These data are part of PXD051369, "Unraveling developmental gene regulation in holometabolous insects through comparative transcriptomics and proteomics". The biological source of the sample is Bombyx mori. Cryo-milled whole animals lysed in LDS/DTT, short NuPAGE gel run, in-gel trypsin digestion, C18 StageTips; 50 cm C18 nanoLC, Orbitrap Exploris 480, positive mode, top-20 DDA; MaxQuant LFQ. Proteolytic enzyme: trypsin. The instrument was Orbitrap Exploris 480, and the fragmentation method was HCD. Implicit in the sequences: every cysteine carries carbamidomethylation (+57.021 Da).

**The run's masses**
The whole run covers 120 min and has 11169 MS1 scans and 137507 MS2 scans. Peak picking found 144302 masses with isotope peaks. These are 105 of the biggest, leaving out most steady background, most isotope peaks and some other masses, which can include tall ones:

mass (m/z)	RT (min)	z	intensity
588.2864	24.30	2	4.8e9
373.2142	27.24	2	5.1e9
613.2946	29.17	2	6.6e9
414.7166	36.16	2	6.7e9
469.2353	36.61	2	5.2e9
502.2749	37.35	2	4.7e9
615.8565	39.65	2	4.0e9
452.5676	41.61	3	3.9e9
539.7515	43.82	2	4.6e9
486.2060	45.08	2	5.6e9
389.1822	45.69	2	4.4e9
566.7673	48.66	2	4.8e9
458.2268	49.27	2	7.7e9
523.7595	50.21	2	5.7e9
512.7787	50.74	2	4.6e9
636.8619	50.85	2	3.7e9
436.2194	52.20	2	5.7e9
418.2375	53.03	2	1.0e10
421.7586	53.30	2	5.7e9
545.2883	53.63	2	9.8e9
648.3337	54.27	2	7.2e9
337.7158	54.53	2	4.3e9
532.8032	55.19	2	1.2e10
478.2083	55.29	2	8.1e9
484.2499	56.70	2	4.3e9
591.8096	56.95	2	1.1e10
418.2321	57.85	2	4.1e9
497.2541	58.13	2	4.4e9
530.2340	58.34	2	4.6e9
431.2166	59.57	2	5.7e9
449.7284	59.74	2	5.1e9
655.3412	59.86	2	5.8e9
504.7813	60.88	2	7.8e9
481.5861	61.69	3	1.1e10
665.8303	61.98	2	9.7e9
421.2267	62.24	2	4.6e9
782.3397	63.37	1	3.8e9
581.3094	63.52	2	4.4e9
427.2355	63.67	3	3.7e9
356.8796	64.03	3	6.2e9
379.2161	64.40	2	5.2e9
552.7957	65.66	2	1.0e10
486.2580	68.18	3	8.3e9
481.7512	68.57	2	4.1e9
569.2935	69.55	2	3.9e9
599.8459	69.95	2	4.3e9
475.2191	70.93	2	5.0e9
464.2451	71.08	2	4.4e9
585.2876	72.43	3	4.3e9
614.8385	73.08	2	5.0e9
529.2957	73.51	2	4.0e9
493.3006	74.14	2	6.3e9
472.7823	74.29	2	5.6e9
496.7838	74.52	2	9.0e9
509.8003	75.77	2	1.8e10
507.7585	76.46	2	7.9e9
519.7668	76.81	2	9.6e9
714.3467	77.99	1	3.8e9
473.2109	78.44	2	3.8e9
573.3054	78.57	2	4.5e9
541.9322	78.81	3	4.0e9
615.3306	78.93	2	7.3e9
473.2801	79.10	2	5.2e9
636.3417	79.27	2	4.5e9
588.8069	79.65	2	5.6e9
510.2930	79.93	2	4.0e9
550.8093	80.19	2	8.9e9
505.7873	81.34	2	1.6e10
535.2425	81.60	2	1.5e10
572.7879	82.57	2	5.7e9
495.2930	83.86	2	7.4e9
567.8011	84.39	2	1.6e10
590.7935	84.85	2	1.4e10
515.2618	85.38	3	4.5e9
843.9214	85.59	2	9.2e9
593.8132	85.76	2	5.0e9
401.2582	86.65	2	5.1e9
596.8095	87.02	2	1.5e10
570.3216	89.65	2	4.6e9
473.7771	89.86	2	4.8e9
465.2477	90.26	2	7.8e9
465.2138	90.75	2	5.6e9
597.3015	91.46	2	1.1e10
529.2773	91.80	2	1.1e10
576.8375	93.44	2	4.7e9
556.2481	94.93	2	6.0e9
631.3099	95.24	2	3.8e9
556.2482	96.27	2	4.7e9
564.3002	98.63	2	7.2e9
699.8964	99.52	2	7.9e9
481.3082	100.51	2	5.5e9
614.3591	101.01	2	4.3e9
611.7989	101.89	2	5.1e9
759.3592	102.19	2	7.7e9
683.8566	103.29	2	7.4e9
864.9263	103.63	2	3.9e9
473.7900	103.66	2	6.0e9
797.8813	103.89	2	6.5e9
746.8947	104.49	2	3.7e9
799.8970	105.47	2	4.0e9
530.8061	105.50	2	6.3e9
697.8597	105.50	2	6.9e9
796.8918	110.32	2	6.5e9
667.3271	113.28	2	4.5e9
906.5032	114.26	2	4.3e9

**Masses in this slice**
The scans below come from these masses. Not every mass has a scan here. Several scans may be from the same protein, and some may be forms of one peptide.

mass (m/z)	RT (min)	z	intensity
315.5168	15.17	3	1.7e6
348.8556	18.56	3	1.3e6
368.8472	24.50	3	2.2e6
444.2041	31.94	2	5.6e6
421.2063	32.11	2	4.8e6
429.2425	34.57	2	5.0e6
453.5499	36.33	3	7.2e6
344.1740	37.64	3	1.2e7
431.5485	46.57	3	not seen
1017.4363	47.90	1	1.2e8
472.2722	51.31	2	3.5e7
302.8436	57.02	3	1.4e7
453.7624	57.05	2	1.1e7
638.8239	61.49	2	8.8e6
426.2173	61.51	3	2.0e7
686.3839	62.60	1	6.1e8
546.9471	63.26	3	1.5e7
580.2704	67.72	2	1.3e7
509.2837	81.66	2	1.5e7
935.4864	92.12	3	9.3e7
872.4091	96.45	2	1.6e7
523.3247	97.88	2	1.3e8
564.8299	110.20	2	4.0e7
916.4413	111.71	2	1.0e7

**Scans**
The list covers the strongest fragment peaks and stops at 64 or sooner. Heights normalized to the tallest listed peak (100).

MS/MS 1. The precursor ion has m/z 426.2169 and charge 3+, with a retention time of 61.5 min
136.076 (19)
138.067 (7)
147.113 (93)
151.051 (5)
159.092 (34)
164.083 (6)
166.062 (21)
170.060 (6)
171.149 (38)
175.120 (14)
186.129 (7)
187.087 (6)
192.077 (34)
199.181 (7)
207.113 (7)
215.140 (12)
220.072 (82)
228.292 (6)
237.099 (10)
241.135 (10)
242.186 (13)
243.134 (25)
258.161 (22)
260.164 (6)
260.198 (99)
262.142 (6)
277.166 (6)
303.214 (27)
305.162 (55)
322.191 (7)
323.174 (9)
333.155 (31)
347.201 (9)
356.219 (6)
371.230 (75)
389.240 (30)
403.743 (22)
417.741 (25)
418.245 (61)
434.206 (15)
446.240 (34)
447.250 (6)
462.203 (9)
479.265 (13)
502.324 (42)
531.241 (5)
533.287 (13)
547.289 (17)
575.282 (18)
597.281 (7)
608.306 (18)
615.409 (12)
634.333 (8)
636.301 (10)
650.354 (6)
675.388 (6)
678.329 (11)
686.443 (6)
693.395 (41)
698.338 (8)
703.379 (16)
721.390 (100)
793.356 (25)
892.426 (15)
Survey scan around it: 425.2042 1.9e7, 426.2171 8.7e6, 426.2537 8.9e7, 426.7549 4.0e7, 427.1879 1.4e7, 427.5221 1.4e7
Assigned peaks: 175.12 [y1], 303.21 [y2], 418.25 [y3], 678.33 [y5], 793.36 [y6], 892.43 [y7], 531.24 [y8-NH3 2+], 171.15 [a2], 159.09 [imm(W)]
First choice: VVWVDEMDKR
Confidence: firm, 99%

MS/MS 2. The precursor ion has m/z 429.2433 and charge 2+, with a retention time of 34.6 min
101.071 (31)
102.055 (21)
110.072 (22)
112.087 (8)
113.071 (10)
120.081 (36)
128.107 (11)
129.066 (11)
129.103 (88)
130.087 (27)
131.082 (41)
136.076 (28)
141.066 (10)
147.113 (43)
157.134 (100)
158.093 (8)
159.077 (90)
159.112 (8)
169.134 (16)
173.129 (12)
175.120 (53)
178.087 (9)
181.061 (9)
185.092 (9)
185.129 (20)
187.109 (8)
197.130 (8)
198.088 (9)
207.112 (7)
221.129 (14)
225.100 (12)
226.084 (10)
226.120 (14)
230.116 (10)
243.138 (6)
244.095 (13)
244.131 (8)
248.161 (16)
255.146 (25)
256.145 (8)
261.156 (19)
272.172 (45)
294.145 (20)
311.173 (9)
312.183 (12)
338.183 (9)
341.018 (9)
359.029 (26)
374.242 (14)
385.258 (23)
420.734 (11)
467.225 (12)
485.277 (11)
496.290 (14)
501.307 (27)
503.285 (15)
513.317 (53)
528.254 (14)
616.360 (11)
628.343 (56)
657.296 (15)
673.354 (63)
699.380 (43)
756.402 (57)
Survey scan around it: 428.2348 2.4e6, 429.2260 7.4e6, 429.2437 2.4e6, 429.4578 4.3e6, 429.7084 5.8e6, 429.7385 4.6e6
Assigned peaks: 175.12 [y1], 272.17 [y2], 385.26 [y3], 513.32 [y4], 628.34 [y5], 158.09 [y1-NH3], 255.15 [y2-NH3], 496.29 [y4-NH3], 420.73 [parent-NH3 2+], 101.07 [imm(Q)], 112.09 [imm(R-NH3)]
First choice: TKDQIPR
Confidence: good, 90%

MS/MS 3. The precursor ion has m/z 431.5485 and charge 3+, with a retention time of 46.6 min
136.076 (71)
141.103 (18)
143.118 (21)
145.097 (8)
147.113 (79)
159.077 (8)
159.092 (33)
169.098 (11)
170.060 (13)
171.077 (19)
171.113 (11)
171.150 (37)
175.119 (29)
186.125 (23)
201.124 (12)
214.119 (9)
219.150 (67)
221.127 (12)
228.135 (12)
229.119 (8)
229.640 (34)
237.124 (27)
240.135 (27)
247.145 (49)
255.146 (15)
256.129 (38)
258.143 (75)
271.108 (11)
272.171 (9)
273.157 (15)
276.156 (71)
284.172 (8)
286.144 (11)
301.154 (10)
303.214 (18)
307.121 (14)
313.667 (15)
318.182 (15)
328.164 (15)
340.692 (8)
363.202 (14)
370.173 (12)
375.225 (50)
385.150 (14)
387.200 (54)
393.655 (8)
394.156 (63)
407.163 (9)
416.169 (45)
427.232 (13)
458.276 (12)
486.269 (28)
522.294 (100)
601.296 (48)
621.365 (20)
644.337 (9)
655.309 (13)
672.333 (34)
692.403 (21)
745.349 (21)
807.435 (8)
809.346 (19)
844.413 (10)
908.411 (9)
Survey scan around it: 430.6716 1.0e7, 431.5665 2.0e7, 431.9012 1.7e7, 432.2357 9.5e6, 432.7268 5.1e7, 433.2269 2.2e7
Compared with scan 1, the neutral mass is about 15.99 Da heavier. The peaks in common include that scan's y1 and y2. Moved by the same mass: that scan's y6 to 809.35, y7 to 908.41.
Assigned peaks: 175.12 [y1], 303.21 [y2], 809.35 [y6], 908.41 [y7], 745.35 [y6-CH4SO], 844.41 [y7-CH4SO], 171.15 [a2], 159.09 [imm(W)]
First choice: VVWVDEM[+15.9949]DKR
Confidence: good, 90%

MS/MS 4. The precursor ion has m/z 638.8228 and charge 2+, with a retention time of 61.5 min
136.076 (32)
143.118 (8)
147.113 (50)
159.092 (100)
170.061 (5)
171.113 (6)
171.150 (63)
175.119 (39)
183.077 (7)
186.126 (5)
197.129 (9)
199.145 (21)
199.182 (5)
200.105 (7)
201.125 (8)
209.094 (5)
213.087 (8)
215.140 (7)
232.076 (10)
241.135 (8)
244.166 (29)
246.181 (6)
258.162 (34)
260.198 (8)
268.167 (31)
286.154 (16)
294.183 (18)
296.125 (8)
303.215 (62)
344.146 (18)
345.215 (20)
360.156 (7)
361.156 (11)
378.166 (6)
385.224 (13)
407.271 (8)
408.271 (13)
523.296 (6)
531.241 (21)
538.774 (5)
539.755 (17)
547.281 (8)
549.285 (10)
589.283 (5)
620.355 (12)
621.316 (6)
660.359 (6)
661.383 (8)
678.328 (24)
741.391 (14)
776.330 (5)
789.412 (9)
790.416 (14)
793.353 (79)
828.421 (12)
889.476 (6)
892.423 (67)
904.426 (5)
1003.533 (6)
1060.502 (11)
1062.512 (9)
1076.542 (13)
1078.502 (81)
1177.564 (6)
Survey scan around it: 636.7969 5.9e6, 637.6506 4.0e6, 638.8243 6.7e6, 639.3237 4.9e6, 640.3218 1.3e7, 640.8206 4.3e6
The same neutral mass as scan 1, in a different charge state and at about the same time. Shared peaks include that scan's y1, y2, y5, y6 and y7.
Assigned peaks: 175.12 [y1], 303.22 [y2], 549.29 [y4], 678.33 [y5], 793.35 [y6], 892.42 [y7], 1078.50 [y8], 539.76 [y8 2+], 1177.56 [y9], 589.28 [y9 2+], 199.15 [b2], 385.22 [b3], 776.33 [y6-NH3], 531.24 [y8-NH3 2+], 171.15 [a2], 258.16 [internal VW-CO], 286.15 [internal VW], 344.15 [internal VDE], 159.09 [imm(W)]
First choice: VVWVDEMDKR
Confidence: firm, 99%

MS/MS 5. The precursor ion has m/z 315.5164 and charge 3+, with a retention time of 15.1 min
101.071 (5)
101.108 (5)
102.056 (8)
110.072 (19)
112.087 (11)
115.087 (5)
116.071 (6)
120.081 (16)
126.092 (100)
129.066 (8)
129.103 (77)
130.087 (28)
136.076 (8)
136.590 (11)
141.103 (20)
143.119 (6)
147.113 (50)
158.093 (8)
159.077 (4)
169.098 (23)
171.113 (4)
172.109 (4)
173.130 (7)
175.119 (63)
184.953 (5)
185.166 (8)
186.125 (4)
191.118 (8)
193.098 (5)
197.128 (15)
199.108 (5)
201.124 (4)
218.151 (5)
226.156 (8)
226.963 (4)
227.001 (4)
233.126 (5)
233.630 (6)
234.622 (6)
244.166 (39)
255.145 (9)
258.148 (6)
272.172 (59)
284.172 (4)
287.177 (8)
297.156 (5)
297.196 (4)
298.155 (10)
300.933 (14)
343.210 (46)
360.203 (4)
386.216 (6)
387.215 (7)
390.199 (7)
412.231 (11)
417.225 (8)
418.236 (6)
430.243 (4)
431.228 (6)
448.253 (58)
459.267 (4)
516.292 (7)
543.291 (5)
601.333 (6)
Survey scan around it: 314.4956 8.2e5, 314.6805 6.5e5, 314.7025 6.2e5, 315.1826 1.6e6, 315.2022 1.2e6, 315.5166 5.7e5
Assigned peaks: 175.12 [y1], 272.17 [y2], 136.59 [y2 2+], 387.22 [y6 2+], 171.11 [b2], 431.23 [b4], 158.09 [y1-NH3], 255.15 [y2-NH3], 143.12 [a2], 101.07 [imm(Q)], 112.09 [imm(R-NH3)], 136.08 [imm(Y)]
First choice: GIYPQIPR isolated at M+1
Confidence: good, 85%

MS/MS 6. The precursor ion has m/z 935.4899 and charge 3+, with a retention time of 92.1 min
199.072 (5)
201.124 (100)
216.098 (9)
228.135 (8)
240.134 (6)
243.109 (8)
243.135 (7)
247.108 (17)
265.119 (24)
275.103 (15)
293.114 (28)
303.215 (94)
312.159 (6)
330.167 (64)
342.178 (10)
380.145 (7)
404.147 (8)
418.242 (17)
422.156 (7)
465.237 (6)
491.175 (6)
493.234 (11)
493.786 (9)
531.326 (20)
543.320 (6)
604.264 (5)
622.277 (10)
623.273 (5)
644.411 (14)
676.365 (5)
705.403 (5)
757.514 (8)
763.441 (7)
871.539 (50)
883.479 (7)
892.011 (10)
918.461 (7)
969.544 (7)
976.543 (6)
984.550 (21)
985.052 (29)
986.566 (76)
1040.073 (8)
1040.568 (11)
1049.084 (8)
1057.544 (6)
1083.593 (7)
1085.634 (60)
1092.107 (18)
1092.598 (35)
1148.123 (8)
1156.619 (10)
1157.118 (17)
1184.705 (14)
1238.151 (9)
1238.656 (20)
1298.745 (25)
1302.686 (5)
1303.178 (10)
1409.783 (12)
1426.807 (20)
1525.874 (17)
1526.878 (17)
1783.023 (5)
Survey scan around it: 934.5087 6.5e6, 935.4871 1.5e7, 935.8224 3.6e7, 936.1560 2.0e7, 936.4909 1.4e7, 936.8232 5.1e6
Assigned peaks: none made
First choice: unassigned

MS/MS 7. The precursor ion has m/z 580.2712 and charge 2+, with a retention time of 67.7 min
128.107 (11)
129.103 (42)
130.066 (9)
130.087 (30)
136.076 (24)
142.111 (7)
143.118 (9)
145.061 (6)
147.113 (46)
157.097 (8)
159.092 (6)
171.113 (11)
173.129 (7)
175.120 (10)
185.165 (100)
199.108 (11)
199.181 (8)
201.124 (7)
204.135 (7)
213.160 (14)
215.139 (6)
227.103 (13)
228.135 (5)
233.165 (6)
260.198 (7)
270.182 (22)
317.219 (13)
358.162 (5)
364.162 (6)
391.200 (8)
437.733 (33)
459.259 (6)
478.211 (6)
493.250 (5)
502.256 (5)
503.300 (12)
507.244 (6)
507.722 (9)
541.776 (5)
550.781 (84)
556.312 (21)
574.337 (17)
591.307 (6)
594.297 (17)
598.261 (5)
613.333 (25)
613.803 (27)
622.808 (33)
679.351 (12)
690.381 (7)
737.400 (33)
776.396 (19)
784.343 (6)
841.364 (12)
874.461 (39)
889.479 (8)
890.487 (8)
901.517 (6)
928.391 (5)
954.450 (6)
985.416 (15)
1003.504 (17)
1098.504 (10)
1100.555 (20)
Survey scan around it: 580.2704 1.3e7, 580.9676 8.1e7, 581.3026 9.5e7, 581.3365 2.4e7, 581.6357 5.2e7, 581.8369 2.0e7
Assigned peaks: none made
First choice: unassigned

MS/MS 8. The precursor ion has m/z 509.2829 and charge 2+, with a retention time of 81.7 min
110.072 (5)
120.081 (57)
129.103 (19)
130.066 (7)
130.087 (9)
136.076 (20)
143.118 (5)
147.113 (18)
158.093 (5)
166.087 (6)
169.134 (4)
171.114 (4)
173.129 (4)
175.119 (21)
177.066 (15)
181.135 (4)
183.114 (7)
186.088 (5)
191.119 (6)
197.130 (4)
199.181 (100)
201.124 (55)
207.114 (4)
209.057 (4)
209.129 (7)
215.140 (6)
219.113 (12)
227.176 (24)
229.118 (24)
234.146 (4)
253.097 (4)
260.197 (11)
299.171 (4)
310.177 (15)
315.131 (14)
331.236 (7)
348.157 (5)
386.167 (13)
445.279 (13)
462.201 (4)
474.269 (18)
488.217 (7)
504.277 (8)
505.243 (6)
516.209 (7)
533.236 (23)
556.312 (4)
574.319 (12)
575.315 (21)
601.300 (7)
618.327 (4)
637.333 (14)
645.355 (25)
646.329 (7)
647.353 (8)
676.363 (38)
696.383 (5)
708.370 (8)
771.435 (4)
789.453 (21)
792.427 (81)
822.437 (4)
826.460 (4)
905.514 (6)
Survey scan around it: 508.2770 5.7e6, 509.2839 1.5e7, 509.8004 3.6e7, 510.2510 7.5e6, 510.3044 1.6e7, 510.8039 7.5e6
Assigned peaks: 175.12 [y1], 504.28 [y4], 575.32 [y5], 676.36 [y6], 789.45 [y7], 229.12 [b2], 158.09 [y1-NH3], 771.44 [y7-H2O], 201.12 [a2]
First choice: DLLTASLER
Confidence: firm, 99%
Probably co-isolated: LIFAENAIK, 2+, precursor 509.80. Ions: 147.11 [y1], 227.18 [b2], 260.20 [y2], 331.24 [y3], 445.28 [b4], 574.32 [y5], 645.36 [y6], 792.43 [y7], 905.51 [y8]

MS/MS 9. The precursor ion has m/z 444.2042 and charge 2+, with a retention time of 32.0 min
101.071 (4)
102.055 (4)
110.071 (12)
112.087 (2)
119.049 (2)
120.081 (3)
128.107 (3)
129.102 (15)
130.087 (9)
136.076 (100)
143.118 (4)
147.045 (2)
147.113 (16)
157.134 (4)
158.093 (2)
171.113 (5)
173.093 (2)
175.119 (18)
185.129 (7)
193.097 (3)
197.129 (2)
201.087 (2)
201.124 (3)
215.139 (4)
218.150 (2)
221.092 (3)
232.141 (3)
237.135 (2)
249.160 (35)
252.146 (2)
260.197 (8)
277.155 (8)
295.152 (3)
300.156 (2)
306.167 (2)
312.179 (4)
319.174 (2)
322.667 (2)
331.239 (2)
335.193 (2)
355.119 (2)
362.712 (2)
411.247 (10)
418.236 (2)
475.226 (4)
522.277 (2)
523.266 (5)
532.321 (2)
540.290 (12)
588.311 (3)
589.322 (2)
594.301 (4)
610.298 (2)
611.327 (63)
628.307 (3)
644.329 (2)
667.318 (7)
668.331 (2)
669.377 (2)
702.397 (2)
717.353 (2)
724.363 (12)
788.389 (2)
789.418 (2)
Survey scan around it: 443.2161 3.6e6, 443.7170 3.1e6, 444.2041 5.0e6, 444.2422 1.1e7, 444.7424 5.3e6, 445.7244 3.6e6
Assigned peaks: 175.12 [y1], 319.17 [y3], 523.27 [y5], 610.30 [y6], 667.32 [y7], 221.09 [b2], 158.09 [y1-NH3], 193.10 [a2], 112.09 [imm(R-NH3)], 120.08 [imm(F)], 136.08 [imm(Y)]
First choice: YGGSGFGSR
Confidence: firm, 98%

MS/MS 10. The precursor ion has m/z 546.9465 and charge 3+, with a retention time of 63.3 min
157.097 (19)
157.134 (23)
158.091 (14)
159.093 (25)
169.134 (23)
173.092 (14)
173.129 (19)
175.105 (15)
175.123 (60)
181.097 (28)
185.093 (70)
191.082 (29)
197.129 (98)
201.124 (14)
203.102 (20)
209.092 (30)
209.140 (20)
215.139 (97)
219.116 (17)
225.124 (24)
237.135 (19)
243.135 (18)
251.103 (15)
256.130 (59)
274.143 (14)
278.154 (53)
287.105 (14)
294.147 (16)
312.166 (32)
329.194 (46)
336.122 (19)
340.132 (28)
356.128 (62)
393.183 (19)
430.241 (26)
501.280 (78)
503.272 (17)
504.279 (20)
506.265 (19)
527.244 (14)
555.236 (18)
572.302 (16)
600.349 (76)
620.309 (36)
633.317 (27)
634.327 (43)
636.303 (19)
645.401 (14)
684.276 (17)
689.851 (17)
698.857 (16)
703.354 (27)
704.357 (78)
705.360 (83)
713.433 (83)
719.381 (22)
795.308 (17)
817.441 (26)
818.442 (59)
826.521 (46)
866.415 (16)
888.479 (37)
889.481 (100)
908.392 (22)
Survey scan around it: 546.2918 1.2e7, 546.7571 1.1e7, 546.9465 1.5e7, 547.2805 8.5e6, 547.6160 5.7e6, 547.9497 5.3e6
Assigned peaks: 329.19 [y3], 430.24 [y4], 501.28 [y5], 600.35 [y6], 713.43 [y7], 826.52 [y8], 698.86 [y13 2+], 243.14 [b2], 704.36 [b13 2+], 158.09 [y1-NH3], 312.17 [y3-NH3], 689.85 [y13-H2O 2+], 225.12 [b2-H2O], 795.31 [b7-H2O], 908.39 [b8-H2O], 215.14 [a2], 256.13 [internal TPG]
First choice: ELESGCHLLVATPGR
Confidence: firm, 99%

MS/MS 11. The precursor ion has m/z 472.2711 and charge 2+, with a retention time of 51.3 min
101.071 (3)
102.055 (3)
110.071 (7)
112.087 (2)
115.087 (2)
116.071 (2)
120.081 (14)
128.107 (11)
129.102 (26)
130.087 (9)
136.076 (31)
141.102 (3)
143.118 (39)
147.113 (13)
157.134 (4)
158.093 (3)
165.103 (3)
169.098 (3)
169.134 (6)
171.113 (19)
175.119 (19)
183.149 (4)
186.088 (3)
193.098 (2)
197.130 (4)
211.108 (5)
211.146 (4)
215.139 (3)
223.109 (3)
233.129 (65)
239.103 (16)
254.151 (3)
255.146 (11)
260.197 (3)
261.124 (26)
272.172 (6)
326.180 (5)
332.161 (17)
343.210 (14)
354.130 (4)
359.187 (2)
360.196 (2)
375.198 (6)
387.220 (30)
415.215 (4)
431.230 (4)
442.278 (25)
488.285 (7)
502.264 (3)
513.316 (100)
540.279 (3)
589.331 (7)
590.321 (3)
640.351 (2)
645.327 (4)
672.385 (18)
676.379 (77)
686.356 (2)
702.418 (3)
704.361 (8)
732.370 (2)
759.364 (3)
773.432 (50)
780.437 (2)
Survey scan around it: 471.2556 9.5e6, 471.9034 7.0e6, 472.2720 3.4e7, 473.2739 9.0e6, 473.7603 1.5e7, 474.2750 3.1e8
Assigned peaks: 175.12 [y1], 272.17 [y2], 513.32 [y4], 773.43 [y6], 387.22 [y6 2+], 171.11 [b2], 431.23 [b4], 158.09 [y1-NH3], 255.15 [y2-NH3], 143.12 [a2], 183.15 [internal IP-CO], 211.15 [internal IP], 233.13 [internal YP-CO], 261.12 [internal YP], 502.26 [internal IYPQ], 101.07 [imm(Q)], 112.09 [imm(R-NH3)], 136.08 [imm(Y)]
First choice: GIYPQIPR
Confidence: speculative, 20%
Other contenders: GIPYQIPR (speculative, 10%)
Two adjacent residues could be the other way round.

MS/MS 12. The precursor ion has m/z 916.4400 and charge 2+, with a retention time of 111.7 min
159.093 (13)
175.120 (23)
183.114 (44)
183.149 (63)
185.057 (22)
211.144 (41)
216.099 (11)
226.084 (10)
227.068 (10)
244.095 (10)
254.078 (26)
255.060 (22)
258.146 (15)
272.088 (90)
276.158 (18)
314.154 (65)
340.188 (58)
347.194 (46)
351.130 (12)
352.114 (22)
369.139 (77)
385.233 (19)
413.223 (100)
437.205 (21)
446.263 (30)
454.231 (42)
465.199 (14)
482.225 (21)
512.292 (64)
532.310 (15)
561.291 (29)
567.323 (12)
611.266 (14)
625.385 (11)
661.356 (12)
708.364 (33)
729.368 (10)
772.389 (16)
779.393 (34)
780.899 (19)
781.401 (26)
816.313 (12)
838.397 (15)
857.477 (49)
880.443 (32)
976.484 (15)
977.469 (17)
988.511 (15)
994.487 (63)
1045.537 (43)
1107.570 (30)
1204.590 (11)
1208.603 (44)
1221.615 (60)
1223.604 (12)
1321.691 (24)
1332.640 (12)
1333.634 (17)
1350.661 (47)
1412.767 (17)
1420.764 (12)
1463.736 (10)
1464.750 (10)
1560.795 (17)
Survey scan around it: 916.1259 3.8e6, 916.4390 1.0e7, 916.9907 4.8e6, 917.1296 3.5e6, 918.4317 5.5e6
Assigned peaks: none made
First choice: none found

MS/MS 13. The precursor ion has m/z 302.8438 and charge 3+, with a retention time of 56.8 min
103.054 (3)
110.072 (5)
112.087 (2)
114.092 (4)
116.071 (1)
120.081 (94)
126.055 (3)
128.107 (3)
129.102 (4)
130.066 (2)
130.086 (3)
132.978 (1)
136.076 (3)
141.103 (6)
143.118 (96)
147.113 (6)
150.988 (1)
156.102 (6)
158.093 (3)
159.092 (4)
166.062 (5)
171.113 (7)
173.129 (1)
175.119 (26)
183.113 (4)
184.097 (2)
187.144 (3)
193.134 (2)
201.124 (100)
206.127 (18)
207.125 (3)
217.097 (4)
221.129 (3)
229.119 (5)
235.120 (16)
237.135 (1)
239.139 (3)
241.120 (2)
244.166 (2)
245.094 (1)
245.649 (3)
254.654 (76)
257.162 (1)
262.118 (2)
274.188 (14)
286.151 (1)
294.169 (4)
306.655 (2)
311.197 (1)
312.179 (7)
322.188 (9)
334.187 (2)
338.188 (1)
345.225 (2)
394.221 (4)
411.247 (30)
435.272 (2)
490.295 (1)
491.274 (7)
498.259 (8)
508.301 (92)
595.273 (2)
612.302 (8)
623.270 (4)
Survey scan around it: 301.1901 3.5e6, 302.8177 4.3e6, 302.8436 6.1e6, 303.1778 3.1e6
Assigned peaks: 175.12 [y1], 274.19 [y2], 411.25 [y3], 206.13 [y3 2+], 508.30 [y4], 254.65 [y4 2+], 311.20 [y5 2+], 171.11 [b2], 158.09 [y1-NH3], 257.16 [y2-NH3], 394.22 [y3-NH3], 491.27 [y4-NH3], 143.12 [a2], 201.12 [internal LD-CO], 207.13 [internal PH-CO], 229.12 [internal LD], 235.12 [internal PH], 237.14 [internal HV], 334.19 [internal PHV], 110.07 [imm(H)], 112.09 [imm(R-NH3)]
First choice: GLDIPHVR
Confidence: firm, 99%

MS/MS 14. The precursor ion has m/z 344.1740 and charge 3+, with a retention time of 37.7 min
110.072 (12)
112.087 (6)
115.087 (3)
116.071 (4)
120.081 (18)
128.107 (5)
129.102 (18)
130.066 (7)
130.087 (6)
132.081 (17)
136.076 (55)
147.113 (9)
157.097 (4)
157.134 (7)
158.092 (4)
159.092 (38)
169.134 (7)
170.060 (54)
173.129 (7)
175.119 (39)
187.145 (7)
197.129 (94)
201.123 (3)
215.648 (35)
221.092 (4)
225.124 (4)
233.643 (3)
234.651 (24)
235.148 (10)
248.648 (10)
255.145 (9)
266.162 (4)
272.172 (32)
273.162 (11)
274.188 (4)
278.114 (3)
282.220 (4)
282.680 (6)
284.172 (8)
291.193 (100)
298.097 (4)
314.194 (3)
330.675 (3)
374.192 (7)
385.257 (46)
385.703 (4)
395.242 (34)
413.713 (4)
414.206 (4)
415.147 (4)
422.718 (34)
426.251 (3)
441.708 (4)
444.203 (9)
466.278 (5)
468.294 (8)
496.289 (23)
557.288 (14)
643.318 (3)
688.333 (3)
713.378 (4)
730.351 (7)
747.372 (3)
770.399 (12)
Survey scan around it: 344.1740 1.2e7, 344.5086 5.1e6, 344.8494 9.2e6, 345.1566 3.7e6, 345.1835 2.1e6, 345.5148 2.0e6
Assigned peaks: 175.12 [y1], 215.65 [y3 2+], 273.16 [y4 2+], 330.68 [y5 2+], 747.37 [y6], 374.19 [y6 2+], 422.72 [y7 2+], 158.09 [y1-NH3], 314.19 [y2-NH3], 643.32 [y5-NH3], 730.35 [y6-NH3], 413.71 [y7-H2O 2+], 414.21 [y7-NH3 2+], 415.15 [internal PSDD], 112.09 [imm(R-NH3)], 159.09 [imm(W)]
First choice: WPSDDVRR
Confidence: firm, 99%

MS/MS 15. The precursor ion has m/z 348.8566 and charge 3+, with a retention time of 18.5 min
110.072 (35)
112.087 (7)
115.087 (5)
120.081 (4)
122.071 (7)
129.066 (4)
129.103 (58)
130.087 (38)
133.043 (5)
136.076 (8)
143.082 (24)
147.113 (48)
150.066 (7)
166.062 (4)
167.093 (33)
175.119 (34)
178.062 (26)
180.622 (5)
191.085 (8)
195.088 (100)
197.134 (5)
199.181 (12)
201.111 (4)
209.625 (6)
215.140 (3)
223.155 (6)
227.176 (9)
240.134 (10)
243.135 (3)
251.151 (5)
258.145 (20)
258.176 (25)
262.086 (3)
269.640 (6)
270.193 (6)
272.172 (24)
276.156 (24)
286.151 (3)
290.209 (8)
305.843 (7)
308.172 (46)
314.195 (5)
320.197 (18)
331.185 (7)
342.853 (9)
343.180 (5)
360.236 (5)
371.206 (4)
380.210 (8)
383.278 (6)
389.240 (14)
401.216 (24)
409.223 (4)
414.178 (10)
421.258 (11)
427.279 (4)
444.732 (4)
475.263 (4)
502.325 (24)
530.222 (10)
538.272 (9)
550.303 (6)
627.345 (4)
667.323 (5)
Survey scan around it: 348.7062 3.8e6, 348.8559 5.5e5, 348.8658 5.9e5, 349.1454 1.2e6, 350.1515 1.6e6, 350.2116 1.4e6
Assigned peaks: 175.12 [y1], 258.18 [y4 2+], 380.21 [y6 2+], 305.84 [y7 3+], 286.15 [b2], 530.22 [b4], 314.20 [y2-NH3], 427.28 [y3-NH3], 371.21 [y6-H2O 2+], 342.85 [parent-H2O 3+], 343.18 [parent-NH3 3+], 112.09 [imm(R-NH3)]
First choice: EREDALRR
Confidence: good, 85%

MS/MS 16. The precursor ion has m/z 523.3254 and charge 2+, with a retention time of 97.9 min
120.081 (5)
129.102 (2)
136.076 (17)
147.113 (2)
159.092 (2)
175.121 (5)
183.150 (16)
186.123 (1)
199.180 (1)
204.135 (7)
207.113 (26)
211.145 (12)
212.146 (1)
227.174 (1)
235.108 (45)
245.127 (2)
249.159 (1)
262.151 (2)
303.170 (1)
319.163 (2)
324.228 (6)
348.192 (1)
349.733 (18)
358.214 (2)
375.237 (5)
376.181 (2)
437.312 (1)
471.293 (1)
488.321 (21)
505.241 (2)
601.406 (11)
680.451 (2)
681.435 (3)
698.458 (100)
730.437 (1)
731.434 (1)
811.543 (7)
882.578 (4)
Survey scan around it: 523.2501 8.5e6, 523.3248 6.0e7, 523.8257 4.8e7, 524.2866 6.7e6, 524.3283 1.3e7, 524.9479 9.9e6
Assigned peaks: 175.12 [y1], 262.15 [y2], 375.24 [y3], 488.32 [y4], 601.41 [y5], 698.46 [y6], 349.73 [y6 2+], 811.54 [y7], 882.58 [y8], 235.11 [b2], 348.19 [b3], 245.13 [y2-NH3], 471.29 [y4-NH3], 680.45 [y6-H2O], 681.44 [y6-NH3], 207.11 [a2], 183.15 [internal IP-CO], 199.18 [internal II-CO], 211.15 [internal IP], 227.17 [internal II], 324.23 [internal IPI], 437.31 [internal IPII], 136.08 [imm(Y)], 212.15 [internal IP iso1]
First choice: YAIPIILSR
Confidence: firm, 99%

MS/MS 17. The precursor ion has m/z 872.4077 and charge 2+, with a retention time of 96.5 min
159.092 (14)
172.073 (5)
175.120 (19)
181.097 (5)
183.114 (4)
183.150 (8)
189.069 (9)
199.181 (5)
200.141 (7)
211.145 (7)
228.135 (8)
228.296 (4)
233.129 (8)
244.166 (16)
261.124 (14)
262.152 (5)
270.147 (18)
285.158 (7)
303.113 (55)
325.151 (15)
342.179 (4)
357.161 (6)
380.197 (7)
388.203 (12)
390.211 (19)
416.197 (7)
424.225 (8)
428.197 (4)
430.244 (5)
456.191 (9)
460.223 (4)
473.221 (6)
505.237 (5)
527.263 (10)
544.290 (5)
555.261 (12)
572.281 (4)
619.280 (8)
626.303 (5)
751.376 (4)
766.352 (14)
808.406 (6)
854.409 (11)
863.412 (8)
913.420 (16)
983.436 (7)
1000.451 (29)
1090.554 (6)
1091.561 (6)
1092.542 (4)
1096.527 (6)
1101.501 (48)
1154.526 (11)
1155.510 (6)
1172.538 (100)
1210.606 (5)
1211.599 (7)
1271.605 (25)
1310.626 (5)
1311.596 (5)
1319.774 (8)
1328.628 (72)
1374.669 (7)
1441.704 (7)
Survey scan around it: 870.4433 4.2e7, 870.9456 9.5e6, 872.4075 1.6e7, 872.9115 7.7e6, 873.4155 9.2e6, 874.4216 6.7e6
Assigned peaks: 175.12 [y1], 390.21 [y3], 505.24 [y4], 619.28 [y5], 766.35 [y6], 913.42 [y7], 1000.45 [y8], 1101.50 [y9], 1172.54 [y10], 1271.61 [y11], 1328.63 [y12], 1441.70 [y13], 189.07 [b2], 303.11 [b3], 416.20 [b4], 473.22 [b5], 1154.53 [y10-H2O], 1155.51 [y10-NH3], 1310.63 [y12-H2O], 1311.60 [y12-NH3], 456.19 [b5-NH3], 555.26 [b6-NH3], 626.30 [b7-NH3], 388.20 [a4], 863.41 [parent-H2O 2+], 172.07 [internal GN], 200.14 [internal NL-CO], 228.14 [internal NL], 285.16 [internal GNL], 342.18 [internal GNLG]
First choice: MGNLGVATSFFNDTNR
Confidence: firm, 99%

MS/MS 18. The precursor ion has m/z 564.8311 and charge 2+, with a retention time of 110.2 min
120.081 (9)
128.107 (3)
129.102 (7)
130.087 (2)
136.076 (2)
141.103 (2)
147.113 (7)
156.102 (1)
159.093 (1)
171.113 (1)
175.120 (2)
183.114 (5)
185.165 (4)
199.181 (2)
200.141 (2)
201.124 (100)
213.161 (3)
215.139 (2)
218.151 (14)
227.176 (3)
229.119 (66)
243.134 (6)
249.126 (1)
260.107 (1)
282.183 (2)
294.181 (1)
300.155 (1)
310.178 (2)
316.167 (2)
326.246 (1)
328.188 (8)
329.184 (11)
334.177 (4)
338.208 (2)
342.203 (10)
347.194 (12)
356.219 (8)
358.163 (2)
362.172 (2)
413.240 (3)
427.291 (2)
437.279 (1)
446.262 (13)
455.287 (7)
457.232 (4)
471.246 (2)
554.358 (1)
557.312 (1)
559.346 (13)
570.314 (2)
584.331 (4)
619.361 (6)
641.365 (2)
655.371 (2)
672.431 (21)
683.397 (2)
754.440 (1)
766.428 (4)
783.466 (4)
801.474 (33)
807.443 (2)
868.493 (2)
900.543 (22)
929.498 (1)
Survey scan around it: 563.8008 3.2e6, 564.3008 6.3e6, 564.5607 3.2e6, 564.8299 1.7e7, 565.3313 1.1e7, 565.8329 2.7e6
Assigned peaks: 147.11 [y1], 218.15 [y2], 347.19 [y3], 446.26 [y4], 559.35 [y5], 672.43 [y6], 801.47 [y7], 900.54 [y8], 229.12 [b2], 328.19 [b3], 457.23 [b4], 570.31 [b5], 683.40 [b6], 129.10 [y1-H2O], 130.09 [y1-NH3], 200.14 [y2-H2O], 329.18 [y3-H2O], 783.47 [y7-H2O], 310.18 [b3-H2O], 201.12 [a2], 185.17 [internal LV-CO], 199.18 [internal LL-CO], 213.16 [internal LV], 215.14 [internal EL-CO], 227.18 [internal LL], 243.13 [internal EL], 300.16 [internal VEA], 326.25 [internal LLV], 338.21 [internal ELL-H2O], 342.20 [internal LVE], 356.22 [internal ELL], 413.24 [internal LVEA], 455.29 [internal LVEL]
First choice: DLVELLVEAK
Confidence: firm, 99%

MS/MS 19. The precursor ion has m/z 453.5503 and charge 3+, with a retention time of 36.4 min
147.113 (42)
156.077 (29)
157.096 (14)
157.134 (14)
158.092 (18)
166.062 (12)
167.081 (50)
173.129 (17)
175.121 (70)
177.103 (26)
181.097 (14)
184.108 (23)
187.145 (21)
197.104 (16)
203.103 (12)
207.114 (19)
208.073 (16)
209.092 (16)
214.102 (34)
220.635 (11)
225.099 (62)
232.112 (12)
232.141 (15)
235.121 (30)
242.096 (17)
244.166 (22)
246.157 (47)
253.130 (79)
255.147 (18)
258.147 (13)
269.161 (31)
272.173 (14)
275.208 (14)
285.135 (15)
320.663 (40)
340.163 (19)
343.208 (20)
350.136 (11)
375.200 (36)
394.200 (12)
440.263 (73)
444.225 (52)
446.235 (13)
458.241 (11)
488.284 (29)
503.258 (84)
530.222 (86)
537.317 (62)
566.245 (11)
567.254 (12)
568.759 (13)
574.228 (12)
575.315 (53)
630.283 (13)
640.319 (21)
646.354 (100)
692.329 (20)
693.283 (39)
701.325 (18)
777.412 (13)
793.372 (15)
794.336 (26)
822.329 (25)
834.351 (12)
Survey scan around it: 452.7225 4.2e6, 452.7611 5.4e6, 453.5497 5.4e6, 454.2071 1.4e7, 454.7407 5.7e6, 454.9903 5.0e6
Assigned peaks: 175.12 [y1], 272.17 [y2], 343.21 [y3], 440.26 [y4], 220.64 [y4 2+], 537.32 [y5], 269.16 [y5 2+], 530.22 [b4], 693.28 [b5], 822.33 [b6], 158.09 [y1-NH3], 255.15 [y2-NH3], 794.34 [a6]
First choice: REEDYEPPAPR
Confidence: firm, 99%
Probably co-isolated: SHSFDFHGSPSR, 3+, precursor 454.21. Ions: 225.10 [b2], 446.24 [y4], 503.26 [y5], 574.23 [b5], 640.32 [y6]

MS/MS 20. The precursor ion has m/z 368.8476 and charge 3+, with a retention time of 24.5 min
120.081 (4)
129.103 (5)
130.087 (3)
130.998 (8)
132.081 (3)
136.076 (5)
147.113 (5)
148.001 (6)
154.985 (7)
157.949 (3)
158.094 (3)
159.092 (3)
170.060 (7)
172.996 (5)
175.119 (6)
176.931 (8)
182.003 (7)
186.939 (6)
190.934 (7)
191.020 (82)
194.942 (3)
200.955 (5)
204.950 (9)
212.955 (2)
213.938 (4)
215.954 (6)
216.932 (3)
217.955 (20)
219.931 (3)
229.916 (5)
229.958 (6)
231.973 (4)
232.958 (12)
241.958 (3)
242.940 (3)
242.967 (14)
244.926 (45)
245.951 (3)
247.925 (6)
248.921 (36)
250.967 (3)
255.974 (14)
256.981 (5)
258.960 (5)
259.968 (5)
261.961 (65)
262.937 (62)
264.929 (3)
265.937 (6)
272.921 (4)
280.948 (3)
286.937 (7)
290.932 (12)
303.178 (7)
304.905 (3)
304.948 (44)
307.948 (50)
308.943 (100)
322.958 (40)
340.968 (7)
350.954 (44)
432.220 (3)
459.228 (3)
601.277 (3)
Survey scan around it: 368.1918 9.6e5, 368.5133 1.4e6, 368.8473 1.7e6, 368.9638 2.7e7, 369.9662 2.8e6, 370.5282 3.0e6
Assigned peaks: 175.12 [y1], 303.18 [y3], 432.22 [y4], 459.23 [y8 2+], 601.28 [b4], 158.09 [y1-NH3], 159.09 [imm(W)]
First choice: WREEAEGAR isolated at M+1
Confidence: tentative, 60%

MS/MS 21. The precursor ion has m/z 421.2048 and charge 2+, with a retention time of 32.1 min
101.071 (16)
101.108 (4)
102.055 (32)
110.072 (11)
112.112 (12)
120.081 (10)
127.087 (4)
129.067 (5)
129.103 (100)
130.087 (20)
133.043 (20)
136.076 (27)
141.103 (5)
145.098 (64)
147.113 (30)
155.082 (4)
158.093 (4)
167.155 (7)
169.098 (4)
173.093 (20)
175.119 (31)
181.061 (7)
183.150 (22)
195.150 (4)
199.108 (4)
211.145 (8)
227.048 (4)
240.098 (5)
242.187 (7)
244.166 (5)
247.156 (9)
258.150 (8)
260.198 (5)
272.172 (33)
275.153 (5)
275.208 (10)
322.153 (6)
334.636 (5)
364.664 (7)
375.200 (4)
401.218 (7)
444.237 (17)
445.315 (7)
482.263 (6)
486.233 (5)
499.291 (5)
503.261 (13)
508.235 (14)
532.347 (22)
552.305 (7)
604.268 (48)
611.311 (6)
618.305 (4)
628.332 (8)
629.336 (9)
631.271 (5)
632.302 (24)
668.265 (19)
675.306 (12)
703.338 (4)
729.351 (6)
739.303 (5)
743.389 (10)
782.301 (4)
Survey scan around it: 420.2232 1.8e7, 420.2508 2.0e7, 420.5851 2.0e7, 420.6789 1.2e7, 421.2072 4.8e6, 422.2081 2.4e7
Assigned peaks: 175.12 [y1], 401.22 [y3], 631.27 [y5], 364.66 [y6 2+], 211.15 [b2], 158.09 [y1-NH3], 183.15 [a2], 102.06 [imm(E)]
First choice: LPDDPER
Confidence: good, 90%

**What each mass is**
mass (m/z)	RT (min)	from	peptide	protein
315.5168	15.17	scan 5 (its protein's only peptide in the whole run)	GIYPQIPR isolated at M+1	Solute carrier family 25 member 35 (A0A8R2R091) (rests on one peptide)
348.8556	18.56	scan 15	EREDALRR	RNA helicase (A0A8R2ALD0)
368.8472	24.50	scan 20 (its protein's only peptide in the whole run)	WREEAEGAR isolated at M+1 (uncertain)	Mitotic spindle assembly checkpoint protein MAD1 (A0A8R2AXW1), if the peptide is right (rests on one peptide)
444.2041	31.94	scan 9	YGGSGFGSR	RNA helicase (A0A8R2ALD0)
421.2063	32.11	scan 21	LPDDPER	Small ribosomal subunit protein uS5m (Q1HQC2)
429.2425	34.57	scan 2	TKDQIPR	Small ribosomal subunit protein uS5m (Q1HQC2)
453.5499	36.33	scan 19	REEDYEPPAPR	RNA helicase (A0A8R2ALD0)
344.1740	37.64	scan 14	WPSDDVRR	RNA helicase (A0A8R2ALD0)
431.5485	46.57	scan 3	VVWVDEM[+15.9949]DKR	RNA helicase (A0A8R2ALD0)
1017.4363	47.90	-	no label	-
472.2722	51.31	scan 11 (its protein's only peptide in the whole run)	GIYPQIPR (only a guess)	Solute carrier family 25 member 35 (A0A8R2R091), if the peptide is right (rests on one peptide)
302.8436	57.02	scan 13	GLDIPHVR	RNA helicase (A0A8R2ALD0)
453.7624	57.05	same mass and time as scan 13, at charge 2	GLDIPHVR	RNA helicase (A0A8R2ALD0)
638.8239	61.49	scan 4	VVWVDEMDKR	RNA helicase (A0A8R2ALD0)
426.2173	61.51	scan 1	VVWVDEMDKR	RNA helicase (A0A8R2ALD0)
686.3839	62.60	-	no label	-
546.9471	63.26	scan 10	ELESGCHLLVATPGR	RNA helicase (A0A8R2ALD0)
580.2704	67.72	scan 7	no label	-
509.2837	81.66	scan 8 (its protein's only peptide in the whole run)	DLLTASLER	Mitotic spindle assembly checkpoint protein MAD1 (A0A8R2AXW1) (rests on one peptide)
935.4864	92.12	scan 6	no label	-
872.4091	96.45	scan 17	MGNLGVATSFFNDTNR	RNA helicase (A0A8R2ALD0)
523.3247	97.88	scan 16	YAIPIILSR	RNA helicase (A0A8R2ALD0)
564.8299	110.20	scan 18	DLVELLVEAK	RNA helicase (A0A8R2ALD0)
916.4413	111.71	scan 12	no label	-

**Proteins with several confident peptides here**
- Scans 1, 3, 4, 9, 10, 13, 14, 15, 16, 17, 18 and 19: 10 peptides of RNA helicase (A0A8R2ALD0). These scans cover residues 144-154, 173-180, 263-271, 360-374, 467-476, 535-542, 560-567, 591-606, 611-620 and 652-660 of its 714 residues.
- Scans 2 and 21: 2 peptides of Small ribosomal subunit protein uS5m (732873, Q1HQC2). These scans cover residues 113-119 and 343-349 of its 426 residues.